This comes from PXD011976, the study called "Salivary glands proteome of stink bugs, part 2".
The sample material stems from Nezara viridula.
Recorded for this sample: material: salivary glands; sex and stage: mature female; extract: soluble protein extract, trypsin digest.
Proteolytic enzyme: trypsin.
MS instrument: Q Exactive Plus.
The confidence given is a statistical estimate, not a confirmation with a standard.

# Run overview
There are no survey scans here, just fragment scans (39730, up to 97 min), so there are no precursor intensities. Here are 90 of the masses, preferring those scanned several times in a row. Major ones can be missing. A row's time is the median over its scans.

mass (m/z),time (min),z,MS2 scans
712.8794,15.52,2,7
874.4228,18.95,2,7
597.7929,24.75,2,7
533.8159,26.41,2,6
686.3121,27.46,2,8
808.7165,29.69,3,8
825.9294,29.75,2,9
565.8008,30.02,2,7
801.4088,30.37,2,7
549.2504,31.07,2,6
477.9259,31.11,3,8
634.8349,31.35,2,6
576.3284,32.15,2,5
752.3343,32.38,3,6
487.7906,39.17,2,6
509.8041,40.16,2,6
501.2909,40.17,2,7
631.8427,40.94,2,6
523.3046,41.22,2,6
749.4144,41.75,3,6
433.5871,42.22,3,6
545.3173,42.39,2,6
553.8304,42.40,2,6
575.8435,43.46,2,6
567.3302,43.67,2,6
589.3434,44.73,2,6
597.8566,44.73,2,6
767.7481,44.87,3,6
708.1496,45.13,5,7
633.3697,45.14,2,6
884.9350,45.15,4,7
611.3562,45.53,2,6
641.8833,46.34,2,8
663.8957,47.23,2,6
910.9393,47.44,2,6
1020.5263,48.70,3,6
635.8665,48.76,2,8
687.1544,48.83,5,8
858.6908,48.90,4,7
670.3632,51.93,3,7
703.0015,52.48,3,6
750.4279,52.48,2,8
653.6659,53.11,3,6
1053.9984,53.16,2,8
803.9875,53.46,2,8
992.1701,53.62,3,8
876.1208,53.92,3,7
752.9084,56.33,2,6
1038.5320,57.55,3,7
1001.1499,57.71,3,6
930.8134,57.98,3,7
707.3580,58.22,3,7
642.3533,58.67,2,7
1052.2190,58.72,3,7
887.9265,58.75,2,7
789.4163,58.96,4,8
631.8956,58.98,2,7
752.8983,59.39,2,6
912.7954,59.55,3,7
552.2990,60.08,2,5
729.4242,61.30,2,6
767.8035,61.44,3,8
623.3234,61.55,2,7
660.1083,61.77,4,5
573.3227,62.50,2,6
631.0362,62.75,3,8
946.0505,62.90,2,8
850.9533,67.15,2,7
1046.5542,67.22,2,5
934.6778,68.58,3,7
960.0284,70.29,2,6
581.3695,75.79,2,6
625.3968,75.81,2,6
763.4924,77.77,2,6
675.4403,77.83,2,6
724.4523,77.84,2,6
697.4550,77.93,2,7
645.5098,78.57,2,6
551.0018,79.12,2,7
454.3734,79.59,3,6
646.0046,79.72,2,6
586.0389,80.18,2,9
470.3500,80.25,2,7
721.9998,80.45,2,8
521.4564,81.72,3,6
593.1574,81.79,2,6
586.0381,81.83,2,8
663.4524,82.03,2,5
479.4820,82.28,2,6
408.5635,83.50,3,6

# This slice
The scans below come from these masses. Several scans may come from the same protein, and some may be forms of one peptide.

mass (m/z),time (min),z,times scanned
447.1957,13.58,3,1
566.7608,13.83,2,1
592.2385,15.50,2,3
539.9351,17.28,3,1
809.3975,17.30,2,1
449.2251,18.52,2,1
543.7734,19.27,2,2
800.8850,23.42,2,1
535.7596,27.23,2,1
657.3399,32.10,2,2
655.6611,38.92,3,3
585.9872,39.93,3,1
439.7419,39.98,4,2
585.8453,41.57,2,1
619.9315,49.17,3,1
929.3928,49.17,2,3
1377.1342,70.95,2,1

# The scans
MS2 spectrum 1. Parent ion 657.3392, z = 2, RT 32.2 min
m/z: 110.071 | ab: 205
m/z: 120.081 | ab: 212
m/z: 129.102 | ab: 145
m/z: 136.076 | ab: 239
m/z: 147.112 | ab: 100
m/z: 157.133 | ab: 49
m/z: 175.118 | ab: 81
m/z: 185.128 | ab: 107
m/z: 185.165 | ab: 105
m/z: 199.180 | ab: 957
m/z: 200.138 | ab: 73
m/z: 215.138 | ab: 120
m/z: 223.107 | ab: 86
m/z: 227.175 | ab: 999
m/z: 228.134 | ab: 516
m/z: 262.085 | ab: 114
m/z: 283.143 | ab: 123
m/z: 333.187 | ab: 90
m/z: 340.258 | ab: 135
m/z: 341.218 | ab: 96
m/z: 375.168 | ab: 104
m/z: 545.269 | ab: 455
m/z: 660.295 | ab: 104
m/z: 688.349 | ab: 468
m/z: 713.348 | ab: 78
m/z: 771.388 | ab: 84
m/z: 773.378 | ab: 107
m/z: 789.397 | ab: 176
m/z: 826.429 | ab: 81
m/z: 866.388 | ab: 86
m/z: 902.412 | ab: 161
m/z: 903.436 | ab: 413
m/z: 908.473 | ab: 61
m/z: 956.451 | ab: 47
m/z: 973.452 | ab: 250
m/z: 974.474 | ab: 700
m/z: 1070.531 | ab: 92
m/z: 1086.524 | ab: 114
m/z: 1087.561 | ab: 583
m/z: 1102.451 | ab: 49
Matched peaks: b2 228.13, y5 545.27, y9 973.45, y8 902.41, y10 1086.52, y7 773.38, y6 660.30, b3 341.22, y3 333.19, y1 175.12, a2 200.14
Candidates, best first: {"LNIAEIDPDTGR": "high, 99%"}

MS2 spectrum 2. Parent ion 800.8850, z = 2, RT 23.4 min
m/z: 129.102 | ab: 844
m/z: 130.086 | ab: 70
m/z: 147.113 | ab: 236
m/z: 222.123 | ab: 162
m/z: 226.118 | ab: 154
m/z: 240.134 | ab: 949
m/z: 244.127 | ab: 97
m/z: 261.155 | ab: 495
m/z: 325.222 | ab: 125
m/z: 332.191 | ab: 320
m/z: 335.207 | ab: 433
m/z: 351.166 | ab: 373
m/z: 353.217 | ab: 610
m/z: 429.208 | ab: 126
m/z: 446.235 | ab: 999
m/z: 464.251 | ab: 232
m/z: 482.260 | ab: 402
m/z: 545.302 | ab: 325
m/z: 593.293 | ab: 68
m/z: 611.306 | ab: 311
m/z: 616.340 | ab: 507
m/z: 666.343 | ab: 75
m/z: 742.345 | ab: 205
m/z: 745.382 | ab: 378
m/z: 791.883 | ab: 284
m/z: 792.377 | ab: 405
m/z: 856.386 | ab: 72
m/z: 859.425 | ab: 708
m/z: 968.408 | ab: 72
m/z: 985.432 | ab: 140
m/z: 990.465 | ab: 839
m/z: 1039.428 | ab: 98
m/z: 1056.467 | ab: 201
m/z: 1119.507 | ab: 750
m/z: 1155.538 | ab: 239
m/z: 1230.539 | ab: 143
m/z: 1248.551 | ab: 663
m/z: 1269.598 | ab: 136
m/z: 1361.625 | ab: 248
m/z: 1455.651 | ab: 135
Matched peaks: y4 446.24, b2 240.13, y1-H2O 129.10, y9 990.47, y10 1119.51, y8 859.43, y11 1248.55, b3 353.22, y6 616.34, y2 261.16, b3-H2O 335.21, parent-NH3++ 792.38, b4 482.26, y7 745.38, y5 545.30, y3 332.19, b5 611.31, parent-H2O++ 791.88, y12 1361.63, b10 1155.54, y1 147.11, b4-H2O 464.25, b6 742.35, b9 1056.47, b2-H2O 222.12, y11-H2O 1230.54, b8 985.43, y4-NH3 429.21, a3 325.22, b9-NH3 1039.43, y2-NH3 244.13, b8-NH3 968.41, b7 856.39, y1-NH3 130.09, b5-H2O 593.29
Candidates, best first: {"[Gln->pyro-Glu]-QKIEEMNEAVNANK": "high, 99%"}

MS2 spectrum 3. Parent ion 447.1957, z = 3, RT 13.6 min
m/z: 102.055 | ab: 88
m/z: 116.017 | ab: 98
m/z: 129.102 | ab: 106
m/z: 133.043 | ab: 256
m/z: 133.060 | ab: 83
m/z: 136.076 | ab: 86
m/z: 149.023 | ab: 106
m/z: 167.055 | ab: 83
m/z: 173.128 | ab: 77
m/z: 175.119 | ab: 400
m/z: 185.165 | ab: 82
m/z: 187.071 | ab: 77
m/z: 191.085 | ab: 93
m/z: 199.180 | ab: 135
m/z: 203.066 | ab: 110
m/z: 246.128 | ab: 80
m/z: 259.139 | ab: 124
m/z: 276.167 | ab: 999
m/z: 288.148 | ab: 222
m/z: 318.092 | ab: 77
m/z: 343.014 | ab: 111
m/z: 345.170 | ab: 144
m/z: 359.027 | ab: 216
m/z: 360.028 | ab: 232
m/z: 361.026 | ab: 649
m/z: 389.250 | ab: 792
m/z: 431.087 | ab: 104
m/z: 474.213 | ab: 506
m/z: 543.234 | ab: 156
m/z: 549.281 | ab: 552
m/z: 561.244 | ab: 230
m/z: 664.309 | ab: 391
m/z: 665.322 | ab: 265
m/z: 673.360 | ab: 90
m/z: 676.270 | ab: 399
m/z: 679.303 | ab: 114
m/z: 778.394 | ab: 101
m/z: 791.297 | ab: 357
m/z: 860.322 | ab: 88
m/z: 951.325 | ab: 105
Matched peaks: y2 276.17, y3 389.25, y4 549.28, b4 474.21, y1 175.12, b6 676.27, y5 664.31, b7 791.30, Imm-C(cam) 133.04, b5 561.24, b2 288.15, b5-H2O 543.23, b3 345.17, y2-NH3 259.14, internal SD 203.07, b8 951.33, Imm-E 102.06, internal SDD 318.09, internal GE 187.07
Candidates, best first: {"RMGESDDC[Carbamidomethyl]ITR": "high, 99%"}

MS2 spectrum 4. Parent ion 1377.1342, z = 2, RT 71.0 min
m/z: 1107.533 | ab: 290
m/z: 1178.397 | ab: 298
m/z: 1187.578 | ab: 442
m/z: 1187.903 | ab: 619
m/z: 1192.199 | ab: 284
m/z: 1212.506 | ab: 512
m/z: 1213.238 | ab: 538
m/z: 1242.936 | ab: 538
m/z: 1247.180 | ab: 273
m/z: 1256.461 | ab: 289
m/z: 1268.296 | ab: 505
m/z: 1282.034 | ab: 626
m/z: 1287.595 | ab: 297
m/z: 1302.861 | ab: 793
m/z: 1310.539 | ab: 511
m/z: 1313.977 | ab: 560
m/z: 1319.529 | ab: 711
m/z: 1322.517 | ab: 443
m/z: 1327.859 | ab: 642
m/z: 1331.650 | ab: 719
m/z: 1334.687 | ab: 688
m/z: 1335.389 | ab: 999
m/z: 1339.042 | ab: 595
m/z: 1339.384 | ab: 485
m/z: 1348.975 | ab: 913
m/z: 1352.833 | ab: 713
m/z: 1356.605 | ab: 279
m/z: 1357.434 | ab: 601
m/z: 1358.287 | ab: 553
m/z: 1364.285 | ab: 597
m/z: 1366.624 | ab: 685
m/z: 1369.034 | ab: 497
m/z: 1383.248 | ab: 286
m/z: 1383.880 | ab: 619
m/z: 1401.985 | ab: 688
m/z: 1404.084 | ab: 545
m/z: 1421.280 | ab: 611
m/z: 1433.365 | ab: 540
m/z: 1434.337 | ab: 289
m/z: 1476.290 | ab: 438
Matched peaks: none
Candidates, best first: not identified

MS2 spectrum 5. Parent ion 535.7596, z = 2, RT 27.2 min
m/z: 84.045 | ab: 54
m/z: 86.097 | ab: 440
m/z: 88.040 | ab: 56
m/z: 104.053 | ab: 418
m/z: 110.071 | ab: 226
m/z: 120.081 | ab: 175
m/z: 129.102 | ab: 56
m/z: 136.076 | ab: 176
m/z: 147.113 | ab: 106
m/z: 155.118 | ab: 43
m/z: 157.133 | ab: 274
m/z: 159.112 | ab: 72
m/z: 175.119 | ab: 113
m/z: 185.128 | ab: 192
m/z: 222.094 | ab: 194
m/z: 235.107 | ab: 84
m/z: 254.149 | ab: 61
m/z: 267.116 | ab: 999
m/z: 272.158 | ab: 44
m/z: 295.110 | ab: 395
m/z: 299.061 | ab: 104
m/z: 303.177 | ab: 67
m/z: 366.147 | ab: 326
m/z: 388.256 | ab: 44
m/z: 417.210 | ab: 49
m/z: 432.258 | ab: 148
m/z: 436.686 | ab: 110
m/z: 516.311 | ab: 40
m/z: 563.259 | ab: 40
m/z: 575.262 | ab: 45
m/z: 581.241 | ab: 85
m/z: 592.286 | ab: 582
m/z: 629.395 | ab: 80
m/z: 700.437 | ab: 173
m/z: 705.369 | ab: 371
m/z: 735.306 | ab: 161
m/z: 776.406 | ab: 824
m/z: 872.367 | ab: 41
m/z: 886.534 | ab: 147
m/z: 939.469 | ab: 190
Matched peaks: a2 267.12, y7 776.41, y5 592.29, Imm-L/I 86.10, Imm-M 104.05, b2 295.11, y6 705.37, b3 366.15, y8 939.47, Imm-Y 136.08, y4 432.26, y1 175.12, internal YA 235.11, y5-NH3 575.26
Candidates, best first: {"MYAIC[Carbamidomethyl]GSIR": "high, 99%"}
Looks chimeric with: LASVAIQGAIK/2 at m/z 535.83, with y1 147.11, b2 185.13, b3 272.16, y4 388.26, y5 516.31, y6 629.40, y7 700.44, y9 886.53

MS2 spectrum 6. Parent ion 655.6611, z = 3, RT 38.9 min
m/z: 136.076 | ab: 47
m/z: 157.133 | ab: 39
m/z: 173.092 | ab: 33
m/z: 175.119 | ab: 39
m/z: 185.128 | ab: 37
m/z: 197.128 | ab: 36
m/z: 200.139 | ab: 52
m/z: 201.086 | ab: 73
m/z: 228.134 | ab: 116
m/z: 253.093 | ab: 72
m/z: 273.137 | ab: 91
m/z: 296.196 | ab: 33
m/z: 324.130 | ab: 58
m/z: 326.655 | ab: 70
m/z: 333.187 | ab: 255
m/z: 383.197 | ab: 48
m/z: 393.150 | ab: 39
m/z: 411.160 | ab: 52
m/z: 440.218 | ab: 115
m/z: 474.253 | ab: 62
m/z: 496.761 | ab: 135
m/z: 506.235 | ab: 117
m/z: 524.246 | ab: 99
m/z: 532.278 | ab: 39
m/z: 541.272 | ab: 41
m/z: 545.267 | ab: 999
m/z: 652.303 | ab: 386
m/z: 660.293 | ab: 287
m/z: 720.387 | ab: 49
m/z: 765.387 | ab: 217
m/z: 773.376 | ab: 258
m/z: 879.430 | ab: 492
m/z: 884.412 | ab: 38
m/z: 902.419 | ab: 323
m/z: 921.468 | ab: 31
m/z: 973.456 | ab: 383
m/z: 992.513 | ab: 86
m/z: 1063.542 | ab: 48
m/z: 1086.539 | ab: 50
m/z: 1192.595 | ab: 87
Relative to scan 1, this peptide measures about 651.30 Da heavier. Shared peaks include that scan's y1, y3, y5, y6, y7, y8, y9 and y10. Shifted by that mass: scan 1's b2 to 879.43 (b8 here), b3 to 992.51 (b9 here).
Matched peaks: y5 545.27, b8 879.43, b6 652.30, y9 973.46, y8 902.42, y6 660.29, y7 773.38, y3 333.19, b7 765.39, b9++ 496.76, b5-H2O 506.24, internal LN 228.13, b8++ 440.22, b5 524.25, y5++ 273.14, b11 1192.60, b9 992.51, internal AE 201.09, b2 253.09, b6++ 326.66, b3 324.13, b4 411.16, internal LN-CO 200.14, y10 1086.54, b10 1063.54, b7++ 383.20, y1 175.12, internal IA-CO 157.13, b10++ 532.28, b4-H2O 393.15, y8-H2O 884.41, internal IA 185.13, internal AE-CO 173.09
Candidates, best first: {"DHASIQLNIAEIDPDTGR": "high, 99%"}

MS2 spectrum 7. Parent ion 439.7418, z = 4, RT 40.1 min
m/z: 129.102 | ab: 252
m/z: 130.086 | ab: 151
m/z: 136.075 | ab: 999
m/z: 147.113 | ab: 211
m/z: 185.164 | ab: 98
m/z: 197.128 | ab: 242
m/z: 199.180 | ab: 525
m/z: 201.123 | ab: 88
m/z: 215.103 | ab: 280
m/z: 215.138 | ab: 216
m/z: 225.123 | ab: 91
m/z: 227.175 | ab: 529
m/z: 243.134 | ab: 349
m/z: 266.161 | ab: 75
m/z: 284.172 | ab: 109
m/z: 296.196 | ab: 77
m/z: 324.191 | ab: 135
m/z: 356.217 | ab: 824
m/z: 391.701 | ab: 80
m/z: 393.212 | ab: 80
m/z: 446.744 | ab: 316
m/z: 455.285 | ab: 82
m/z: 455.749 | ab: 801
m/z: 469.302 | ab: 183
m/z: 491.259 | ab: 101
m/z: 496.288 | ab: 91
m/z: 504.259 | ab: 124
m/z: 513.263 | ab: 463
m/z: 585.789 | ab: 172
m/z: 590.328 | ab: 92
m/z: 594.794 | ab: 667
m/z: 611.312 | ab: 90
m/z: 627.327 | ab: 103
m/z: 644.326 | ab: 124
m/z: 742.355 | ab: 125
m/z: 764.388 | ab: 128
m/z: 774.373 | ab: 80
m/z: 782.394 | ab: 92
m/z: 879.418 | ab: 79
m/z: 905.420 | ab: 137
Matched peaks: Imm-Y 136.08, b3 356.22, y7++ 455.75, y9++ 594.79, b2 227.18, a2 199.18, y8++ 513.26, internal LE 243.13, y7-H2O++ 446.74, y1-H2O 129.10, internal LE-CO 215.14, y1 147.11, b4 469.30, y9-H2O++ 585.79, y1-NH3 130.09, y10++ 644.33, y8-H2O++ 504.26, y2 284.17, internal LE-H2O 225.12, internal IRPE 496.29, internal LELV 455.29, y2-H2O 266.16
Candidates, best first: {"ILELVYDIRPEMHK": "high, 99%"}

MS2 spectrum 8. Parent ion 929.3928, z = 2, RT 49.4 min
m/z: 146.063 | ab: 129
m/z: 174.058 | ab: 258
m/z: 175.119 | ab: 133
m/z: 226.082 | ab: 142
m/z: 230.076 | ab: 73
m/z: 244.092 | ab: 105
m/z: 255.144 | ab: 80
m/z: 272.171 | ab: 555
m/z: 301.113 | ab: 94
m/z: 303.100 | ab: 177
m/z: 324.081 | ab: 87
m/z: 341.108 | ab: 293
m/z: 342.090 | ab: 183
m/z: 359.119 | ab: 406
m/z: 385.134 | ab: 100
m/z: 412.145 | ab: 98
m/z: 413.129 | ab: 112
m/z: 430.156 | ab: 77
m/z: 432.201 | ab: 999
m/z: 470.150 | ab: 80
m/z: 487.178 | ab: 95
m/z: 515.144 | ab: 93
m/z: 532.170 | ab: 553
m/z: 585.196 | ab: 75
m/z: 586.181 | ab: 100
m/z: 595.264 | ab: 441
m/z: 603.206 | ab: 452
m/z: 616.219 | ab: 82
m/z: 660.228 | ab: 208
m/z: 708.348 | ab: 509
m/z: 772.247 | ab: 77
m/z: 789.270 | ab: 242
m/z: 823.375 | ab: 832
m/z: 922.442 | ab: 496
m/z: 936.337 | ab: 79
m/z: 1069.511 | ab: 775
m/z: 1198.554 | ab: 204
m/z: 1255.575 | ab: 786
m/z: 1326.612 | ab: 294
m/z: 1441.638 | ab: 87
Matched peaks: y3 432.20, y6 823.38, y10 1255.58, y8 1069.51, y2 272.17, b4 532.17, y5 708.35, y7 922.44, b5 603.21, y4 595.26, internal END 359.12, y11 1326.61, internal END-H2O 341.11, b1 174.06, b7 789.27, b6 660.23, y9 1198.55, b2 303.10, internal EN-H2O 226.08, y1 175.12, a1 146.06, internal EN 244.09, b5-NH3 586.18, internal NDA 301.11, b4-NH3 515.14, y12 1441.64, y2-NH3 255.14, b8 936.34, b7-NH3 772.25, internal ENDA 430.16, b5-H2O 585.20, internal ND 230.08
Candidates, best first: {"[Acetyl]-MENDAGEFVDLYC[Carbamidomethyl]PR": "high, 99%"}

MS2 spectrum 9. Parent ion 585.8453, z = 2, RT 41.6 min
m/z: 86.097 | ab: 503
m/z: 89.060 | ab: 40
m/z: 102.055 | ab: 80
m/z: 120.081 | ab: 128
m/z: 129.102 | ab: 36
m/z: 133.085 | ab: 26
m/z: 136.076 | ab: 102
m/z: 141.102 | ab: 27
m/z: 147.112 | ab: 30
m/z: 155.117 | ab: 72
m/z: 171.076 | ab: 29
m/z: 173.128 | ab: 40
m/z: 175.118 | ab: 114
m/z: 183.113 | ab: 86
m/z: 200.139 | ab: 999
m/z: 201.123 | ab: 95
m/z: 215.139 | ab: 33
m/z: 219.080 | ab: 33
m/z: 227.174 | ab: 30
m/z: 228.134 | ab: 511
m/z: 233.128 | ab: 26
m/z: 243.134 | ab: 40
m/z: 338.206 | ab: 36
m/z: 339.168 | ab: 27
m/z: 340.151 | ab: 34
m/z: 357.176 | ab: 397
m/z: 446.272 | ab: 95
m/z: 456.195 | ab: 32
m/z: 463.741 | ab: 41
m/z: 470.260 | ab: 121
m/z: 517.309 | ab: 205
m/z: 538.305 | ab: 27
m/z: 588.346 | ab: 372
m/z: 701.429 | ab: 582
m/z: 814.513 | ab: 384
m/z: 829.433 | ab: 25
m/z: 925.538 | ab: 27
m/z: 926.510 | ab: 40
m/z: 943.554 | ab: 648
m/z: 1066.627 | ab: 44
Matched peaks: none
Candidates, best first: unknown

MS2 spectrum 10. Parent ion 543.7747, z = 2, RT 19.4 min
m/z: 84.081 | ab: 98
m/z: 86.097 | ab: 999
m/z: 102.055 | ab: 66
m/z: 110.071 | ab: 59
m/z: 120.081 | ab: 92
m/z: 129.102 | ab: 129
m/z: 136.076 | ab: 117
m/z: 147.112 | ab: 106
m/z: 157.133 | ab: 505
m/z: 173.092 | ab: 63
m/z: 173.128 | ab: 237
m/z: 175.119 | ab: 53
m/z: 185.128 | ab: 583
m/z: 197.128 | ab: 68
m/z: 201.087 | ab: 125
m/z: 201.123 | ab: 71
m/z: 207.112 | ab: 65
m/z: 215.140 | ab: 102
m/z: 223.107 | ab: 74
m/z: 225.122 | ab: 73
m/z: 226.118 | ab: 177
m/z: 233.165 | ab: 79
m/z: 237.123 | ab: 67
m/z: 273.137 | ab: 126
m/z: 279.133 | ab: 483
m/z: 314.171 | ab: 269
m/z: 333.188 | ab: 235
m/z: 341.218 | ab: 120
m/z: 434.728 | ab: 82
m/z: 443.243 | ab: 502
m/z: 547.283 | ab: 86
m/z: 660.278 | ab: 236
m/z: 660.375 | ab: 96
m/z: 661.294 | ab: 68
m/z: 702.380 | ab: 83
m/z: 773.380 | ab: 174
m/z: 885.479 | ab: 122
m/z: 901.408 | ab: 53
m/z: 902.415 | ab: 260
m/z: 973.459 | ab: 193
Compared with scan 1, the neutral mass is about 227.13 Da lighter. The peaks in common include scan 1's y1, y3, y7, y8 and y9.
Matched peaks: Imm-L/I 86.10, b2 185.13, a2 157.13, b3 314.17, y8 902.42, y3 333.19, y9 973.46, y7 773.38, y5++ 273.14, internal AE 201.09, Imm-E 102.06, internal AE-CO 173.09, y1 175.12
Candidates, best first: {"IAEIDPDTGR": "high, 99%"}

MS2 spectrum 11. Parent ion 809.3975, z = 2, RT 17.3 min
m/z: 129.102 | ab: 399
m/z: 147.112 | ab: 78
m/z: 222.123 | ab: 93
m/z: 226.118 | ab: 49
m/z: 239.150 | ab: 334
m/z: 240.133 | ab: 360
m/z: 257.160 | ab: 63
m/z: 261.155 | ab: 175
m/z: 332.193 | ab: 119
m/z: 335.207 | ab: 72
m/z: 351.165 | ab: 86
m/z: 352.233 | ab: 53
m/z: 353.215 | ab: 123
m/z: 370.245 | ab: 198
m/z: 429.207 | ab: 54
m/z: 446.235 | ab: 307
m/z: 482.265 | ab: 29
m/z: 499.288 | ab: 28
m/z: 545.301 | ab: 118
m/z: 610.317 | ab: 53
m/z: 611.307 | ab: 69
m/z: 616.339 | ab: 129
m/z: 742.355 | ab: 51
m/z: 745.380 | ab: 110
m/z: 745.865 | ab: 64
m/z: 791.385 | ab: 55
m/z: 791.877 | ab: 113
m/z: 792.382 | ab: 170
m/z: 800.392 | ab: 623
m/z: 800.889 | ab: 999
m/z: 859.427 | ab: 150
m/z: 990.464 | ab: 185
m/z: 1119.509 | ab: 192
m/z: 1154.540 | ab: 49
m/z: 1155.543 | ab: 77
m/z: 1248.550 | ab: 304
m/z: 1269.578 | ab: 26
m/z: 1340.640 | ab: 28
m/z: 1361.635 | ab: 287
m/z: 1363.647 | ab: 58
Against scan 2, the neutral mass is about 17.03 Da heavier. Recurring here: scan 2's y5, y6, y7, y8, y9, y10, y11 and y12. Moved by the same mass: scan 2's b2 to 257.16, b3 to 370.25, b4 to 499.29.
Matched peaks: parent-NH3++ 800.89, parent-H2O++ 800.39, y1-H2O 129.10, b2-NH3 240.13, b2-H2O 239.15, y4 446.24, y11 1248.55, y12 1361.64, b3 370.25, y10 1119.51, y9 990.46, y2 261.16, y8 859.43, y6 616.34, b3-NH3 353.22, y3 332.19, y5 545.30, y7 745.38, y1 147.11, b10-NH3 1155.54, b5-NH3 611.31, b2 257.16, y4-NH3 429.21, b3-H2O 352.23, b5-H2O 610.32, b10-H2O 1154.54, b4-NH3 482.27, b4 499.29, b11-NH3 1269.58
Candidates, best first: {"QKIEEMNEAVNANK": "high, 99%"}

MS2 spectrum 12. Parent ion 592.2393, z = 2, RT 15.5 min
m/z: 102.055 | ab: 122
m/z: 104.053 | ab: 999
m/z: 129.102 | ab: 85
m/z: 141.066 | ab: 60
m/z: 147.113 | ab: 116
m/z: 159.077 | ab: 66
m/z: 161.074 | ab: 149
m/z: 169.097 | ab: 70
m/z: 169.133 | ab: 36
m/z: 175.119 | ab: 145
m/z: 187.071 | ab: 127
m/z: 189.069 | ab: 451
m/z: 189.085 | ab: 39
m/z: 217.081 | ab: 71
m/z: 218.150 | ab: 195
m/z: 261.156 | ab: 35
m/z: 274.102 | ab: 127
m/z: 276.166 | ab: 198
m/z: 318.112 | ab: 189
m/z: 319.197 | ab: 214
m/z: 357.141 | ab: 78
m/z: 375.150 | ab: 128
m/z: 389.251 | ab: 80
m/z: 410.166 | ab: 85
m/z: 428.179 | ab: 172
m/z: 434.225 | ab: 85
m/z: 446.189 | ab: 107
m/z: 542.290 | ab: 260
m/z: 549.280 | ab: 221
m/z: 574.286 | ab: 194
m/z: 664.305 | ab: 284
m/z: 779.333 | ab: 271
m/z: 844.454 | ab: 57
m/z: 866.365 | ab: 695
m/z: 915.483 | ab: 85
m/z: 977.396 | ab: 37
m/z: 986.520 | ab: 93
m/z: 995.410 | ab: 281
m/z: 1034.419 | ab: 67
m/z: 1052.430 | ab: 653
Relative to scan 3, this peptide measures about 156.10 Da lighter. Recurring here: that scan's y1, y2, y3, y4 and y5. Shifted by that mass: scan 3's b3 to 189.07 (b2 here), b4 to 318.11 (b3 here).
Matched peaks: Imm-M 104.05, y7 866.37, y9 1052.43, b2 189.07, y5 664.31, y8 995.41, y6 779.33, y4 549.28, y2 276.17, b3 318.11, a2 161.07, y1 175.12, internal GE 187.07, internal GES 274.10, Imm-E 102.06, y3 389.25, internal ES 217.08, y9-H2O 1034.42, internal GE-CO 159.08, internal ES-CO 189.09, y8-H2O 977.40
Candidates, best first: {"MGESDDC[Carbamidomethyl]ITR": "high, 99%"}

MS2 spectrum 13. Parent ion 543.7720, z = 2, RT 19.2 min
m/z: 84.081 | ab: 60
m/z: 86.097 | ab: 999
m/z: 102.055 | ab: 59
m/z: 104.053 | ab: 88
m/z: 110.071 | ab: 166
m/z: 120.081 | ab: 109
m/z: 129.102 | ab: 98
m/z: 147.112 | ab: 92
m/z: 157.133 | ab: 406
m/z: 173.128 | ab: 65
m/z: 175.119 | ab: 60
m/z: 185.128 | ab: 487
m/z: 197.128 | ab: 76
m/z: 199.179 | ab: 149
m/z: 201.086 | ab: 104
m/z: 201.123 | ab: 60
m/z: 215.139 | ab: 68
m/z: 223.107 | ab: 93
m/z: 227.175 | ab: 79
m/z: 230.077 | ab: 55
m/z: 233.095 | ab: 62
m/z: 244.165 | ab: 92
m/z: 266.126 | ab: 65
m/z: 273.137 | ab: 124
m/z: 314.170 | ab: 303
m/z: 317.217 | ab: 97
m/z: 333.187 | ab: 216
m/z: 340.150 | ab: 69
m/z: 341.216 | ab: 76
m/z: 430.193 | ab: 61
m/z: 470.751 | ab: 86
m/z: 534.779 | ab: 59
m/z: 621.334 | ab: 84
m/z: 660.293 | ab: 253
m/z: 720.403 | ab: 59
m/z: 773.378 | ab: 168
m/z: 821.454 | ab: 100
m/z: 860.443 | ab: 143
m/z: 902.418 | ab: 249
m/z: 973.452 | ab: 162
The same precursor as scan 10 and at about the same time. Recurring here: that scan's b2, b3, y1, y3, y5++, y7, y8 and y9.
Matched peaks: Imm-L/I 86.10, b2 185.13, a2 157.13, b3 314.17, y6 660.29, y8 902.42, y3 333.19, y7 773.38, y9 973.45, y5++ 273.14, internal AE 201.09, y1 175.12, Imm-E 102.06
Candidates, best first: {"IAEIDPDTGR": "fairly high, 90%"}

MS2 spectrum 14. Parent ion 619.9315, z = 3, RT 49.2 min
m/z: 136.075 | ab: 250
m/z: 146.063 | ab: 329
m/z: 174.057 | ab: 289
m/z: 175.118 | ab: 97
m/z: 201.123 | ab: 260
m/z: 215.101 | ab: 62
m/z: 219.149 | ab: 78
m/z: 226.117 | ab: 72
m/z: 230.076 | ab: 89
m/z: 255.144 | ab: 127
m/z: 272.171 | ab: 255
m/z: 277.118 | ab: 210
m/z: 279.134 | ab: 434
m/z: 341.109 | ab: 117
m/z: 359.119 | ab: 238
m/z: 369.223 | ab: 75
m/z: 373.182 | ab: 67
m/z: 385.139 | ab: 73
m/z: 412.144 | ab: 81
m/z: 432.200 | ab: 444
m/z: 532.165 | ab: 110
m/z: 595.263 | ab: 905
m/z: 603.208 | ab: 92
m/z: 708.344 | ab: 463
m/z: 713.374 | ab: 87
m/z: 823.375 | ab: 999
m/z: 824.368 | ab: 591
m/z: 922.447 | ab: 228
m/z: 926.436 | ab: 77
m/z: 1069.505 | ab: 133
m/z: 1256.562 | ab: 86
Same neutral mass as scan 8, in a different charge state and at about the same time. The peaks in common include that scan's y1, y2, y3, y4, y5, y6, y7 and y8.
Matched peaks: y6 823.38, y4 595.26, y5 708.34, y3 432.20, a1 146.06, b1 174.06, y2 272.17, Imm-Y 136.08, internal END 359.12, y7 922.45, internal EF 277.12, y8 1069.51, y2-NH3 255.14, internal END-H2O 341.11, b4 532.17, y1 175.12, b5 603.21, internal ND 230.08, internal VD 215.10
Candidates, best first: {"[Acetyl]-MENDAGEFVDLYC[Carbamidomethyl]PR": "high, 99%"}

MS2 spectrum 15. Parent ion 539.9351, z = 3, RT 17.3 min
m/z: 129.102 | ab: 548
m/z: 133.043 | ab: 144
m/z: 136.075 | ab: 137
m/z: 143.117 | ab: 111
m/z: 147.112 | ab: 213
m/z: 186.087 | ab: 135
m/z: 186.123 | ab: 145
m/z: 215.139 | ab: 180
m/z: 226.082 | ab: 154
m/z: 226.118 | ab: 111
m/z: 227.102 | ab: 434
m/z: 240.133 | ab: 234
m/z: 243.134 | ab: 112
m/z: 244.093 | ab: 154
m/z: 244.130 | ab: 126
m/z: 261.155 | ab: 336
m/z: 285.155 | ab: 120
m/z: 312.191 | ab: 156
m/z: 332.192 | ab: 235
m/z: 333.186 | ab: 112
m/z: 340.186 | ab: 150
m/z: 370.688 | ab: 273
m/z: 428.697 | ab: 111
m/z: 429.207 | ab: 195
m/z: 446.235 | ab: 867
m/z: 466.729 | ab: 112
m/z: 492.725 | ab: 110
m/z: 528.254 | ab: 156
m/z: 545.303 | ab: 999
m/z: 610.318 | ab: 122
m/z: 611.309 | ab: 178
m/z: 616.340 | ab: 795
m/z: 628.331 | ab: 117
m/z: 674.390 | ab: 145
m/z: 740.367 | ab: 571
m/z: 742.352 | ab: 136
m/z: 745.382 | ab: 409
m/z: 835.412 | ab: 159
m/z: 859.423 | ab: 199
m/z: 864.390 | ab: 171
The same neutral mass as scan 11, at another charge and at about the same time. Recurring here: scan 11's y1, y2, y3, y4, y5, y6, y7 and y8.
Matched peaks: y5 545.30, y4 446.24, y6 616.34, y1-H2O 129.10, y7 745.38, y2 261.16, y3 332.19, b2-NH3 240.13, y1 147.11, y8 859.42, y4-NH3 429.21, internal IE-CO 215.14, internal NE-H2O 226.08, internal NE 244.09, internal NA 186.09, y2-NH3 244.13, b5-H2O 610.32, internal AVN 285.16, b5 628.33, internal IE 243.13, b7-NH3++ 428.70, b8-H2O++ 492.73
Candidates, best first: {"QKIEEMNEAVNANK": "high, 99%"}

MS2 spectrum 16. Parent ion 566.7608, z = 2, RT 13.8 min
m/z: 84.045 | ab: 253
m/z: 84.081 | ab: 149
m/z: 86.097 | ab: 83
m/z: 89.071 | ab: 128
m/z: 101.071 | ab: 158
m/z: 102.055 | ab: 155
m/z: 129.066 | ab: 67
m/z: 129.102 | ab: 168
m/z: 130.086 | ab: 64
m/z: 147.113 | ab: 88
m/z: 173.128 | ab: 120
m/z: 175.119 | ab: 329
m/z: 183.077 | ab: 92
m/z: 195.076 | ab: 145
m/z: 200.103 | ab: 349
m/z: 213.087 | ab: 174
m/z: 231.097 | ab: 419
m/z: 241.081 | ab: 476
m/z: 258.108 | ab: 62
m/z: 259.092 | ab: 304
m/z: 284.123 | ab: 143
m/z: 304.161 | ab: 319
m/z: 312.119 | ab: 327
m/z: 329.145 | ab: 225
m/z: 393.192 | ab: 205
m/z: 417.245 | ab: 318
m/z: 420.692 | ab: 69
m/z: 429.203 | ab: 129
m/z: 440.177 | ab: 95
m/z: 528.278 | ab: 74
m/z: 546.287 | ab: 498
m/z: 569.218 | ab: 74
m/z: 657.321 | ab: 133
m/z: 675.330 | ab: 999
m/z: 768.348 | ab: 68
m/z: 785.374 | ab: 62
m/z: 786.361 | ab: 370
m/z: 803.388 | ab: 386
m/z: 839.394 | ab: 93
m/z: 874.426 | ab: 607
Matched peaks: y5 675.33, y7 874.43, y4 546.29, b2-H2O 241.08, a2 231.10, y6 803.39, y6-NH3 786.36, internal AQ 200.10, y1 175.12, b3-H2O 312.12, y2 304.16, y3 417.25, b2 259.09, Imm-E-H2O 84.05, internal EAQ 329.15, y6-H2O++ 393.19, Imm-Q 101.07, a1 102.06, y5-H2O 657.32, y7-NH3++ 429.20, b4-H2O 440.18, Imm-L/I 86.10, b5-H2O 569.22, y4-H2O 528.28, internal QE 258.11, y6-H2O 785.37
Candidates, best first: {"EEAQEEIER": "high, 99%"}

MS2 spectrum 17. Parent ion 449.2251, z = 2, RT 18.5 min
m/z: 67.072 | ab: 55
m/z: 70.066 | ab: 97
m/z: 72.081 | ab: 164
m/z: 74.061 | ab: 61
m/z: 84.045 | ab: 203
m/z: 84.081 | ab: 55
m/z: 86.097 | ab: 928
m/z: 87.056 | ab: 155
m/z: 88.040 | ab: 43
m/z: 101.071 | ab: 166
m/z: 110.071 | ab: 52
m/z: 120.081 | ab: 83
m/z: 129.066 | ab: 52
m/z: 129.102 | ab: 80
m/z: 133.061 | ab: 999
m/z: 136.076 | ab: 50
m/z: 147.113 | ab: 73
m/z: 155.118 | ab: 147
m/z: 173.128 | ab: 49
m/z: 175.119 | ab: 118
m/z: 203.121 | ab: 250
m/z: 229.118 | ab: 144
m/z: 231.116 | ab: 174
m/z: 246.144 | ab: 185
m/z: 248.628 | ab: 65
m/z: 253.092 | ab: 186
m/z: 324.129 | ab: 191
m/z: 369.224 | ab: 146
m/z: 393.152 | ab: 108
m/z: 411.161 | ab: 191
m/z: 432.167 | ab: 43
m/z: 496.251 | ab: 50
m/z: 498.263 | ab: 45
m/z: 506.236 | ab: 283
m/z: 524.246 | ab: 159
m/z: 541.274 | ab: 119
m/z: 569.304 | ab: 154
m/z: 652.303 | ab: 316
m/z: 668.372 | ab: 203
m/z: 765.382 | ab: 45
Compared with scan 6, this peptide measures about 1067.53 Da lighter. The peaks in common include scan 6's b2, b3, b4, b5, b6 and b7.
Matched peaks: y1 133.06, Imm-L/I 86.10, b6 652.30, b5-H2O 506.24, Imm-Q-NH3 84.05, b3 324.13, b4 411.16, b2 253.09, y2 246.14, Imm-Q 101.07, b5 524.25, Imm-N 87.06, y2-NH3 229.12, b4-H2O 393.15, Imm-H 110.07, a5 496.25, b7 765.38, a1 88.04
Candidates, best first: {"DHASIQLN": "high, 99%"}

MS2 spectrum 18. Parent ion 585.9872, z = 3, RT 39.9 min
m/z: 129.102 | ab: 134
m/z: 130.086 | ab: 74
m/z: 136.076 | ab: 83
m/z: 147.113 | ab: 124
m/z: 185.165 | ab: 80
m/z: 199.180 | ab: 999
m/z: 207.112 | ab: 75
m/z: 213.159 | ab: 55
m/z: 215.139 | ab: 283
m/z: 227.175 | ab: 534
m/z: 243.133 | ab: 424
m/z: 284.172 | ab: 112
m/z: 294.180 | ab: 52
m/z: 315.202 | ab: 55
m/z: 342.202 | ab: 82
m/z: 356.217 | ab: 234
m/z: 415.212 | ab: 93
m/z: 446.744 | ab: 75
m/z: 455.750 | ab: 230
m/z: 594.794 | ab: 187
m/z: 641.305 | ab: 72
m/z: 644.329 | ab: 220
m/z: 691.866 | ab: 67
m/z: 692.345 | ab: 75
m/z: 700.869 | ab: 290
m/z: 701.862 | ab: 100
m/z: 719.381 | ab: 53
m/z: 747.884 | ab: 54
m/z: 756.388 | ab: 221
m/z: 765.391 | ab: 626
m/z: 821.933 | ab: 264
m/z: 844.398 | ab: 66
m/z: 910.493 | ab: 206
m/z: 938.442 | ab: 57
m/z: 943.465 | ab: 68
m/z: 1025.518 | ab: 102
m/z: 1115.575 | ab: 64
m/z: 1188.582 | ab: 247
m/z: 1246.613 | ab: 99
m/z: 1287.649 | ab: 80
The same neutral mass as scan 7, at another charge and at about the same time. The peaks in common include that scan's b2, b3, y1, y2, y7++, y9++ and y10++.
Matched peaks: a2 199.18, y12++ 765.39, b2 227.18, internal LE 243.13, y11++ 700.87, internal LE-CO 215.14, y13++ 821.93, y9 1188.58, b3 356.22, y7++ 455.75, y12-H2O++ 756.39, y10++ 644.33, y7 910.49, y9++ 594.79, y1-H2O 129.10, y1 147.11, y2 284.17, y8 1025.52, y3 415.21, Imm-Y 136.08, internal ELV 342.20, y10 1287.65, internal LV-CO 185.17, y7-H2O++ 446.74, y1-NH3 130.09, y5 641.31, y11-H2O++ 691.87, internal LV 213.16
Candidates, best first: {"ILELVYDIRPEMHK": "high, 99%"}

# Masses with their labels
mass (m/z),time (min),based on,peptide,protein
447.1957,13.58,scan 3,RMGESDDC[Carbamidomethyl]ITR,40S ribosomal protein S21 (A0A9P0HIL9)
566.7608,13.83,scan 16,EEAQEEIER,V-type proton ATPase subunit G (A0A9P0H6R3)
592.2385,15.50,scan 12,MGESDDC[Carbamidomethyl]ITR,40S ribosomal protein S21 (A0A9P0HIL9)
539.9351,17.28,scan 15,QKIEEMNEAVNANK,V-type proton ATPase subunit G (A0A9P0H6R3)
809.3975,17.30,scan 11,QKIEEMNEAVNANK,V-type proton ATPase subunit G (A0A9P0H6R3)
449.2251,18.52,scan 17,DHASIQLN,40S ribosomal protein S21 (A0A9P0HIL9)
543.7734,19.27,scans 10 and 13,IAEIDPDTGR,40S ribosomal protein S21 (A0A9P0HIL9)
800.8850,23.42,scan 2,[Gln->pyro-Glu]-QKIEEMNEAVNANK,V-type proton ATPase subunit G (A0A9P0H6R3)
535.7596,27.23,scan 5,MYAIC[Carbamidomethyl]GSIR,40S ribosomal protein S21 (A0A9P0HIL9)
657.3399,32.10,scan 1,LNIAEIDPDTGR,40S ribosomal protein S21 (A0A9P0HIL9)
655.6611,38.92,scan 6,DHASIQLNIAEIDPDTGR,40S ribosomal protein S21 (A0A9P0HIL9)
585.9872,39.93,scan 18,ILELVYDIRPEMHK,V-type proton ATPase subunit G (A0A9P0H6R3)
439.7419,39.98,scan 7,ILELVYDIRPEMHK,V-type proton ATPase subunit G (A0A9P0H6R3)
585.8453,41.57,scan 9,unlabelled,-
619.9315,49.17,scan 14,[Acetyl]-MENDAGEFVDLYC[Carbamidomethyl]PR,40S ribosomal protein S21 (A0A9P0HIL9)
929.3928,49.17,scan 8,[Acetyl]-MENDAGEFVDLYC[Carbamidomethyl]PR,40S ribosomal protein S21 (A0A9P0HIL9)
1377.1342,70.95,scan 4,unlabelled,-

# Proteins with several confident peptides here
- Scans 1, 3, 5, 6, 8, 10, 12, 13, 14 and 17: 8 peptides of 40S ribosomal protein S21 (NEZAVI_LOCUS11274, A0A9P0HIL9). These scans cover residues 1-15, 28-45 and 52-71 of its 83 residues.
- Scans 2, 7, 11, 15, 16 and 18: 3 peptides of V-type proton ATPase subunit G (NEZAVI_LOCUS6577, A0A9P0H6R3). These scans cover residues 38-46, 79-92 and 99-112 of its 118 residues.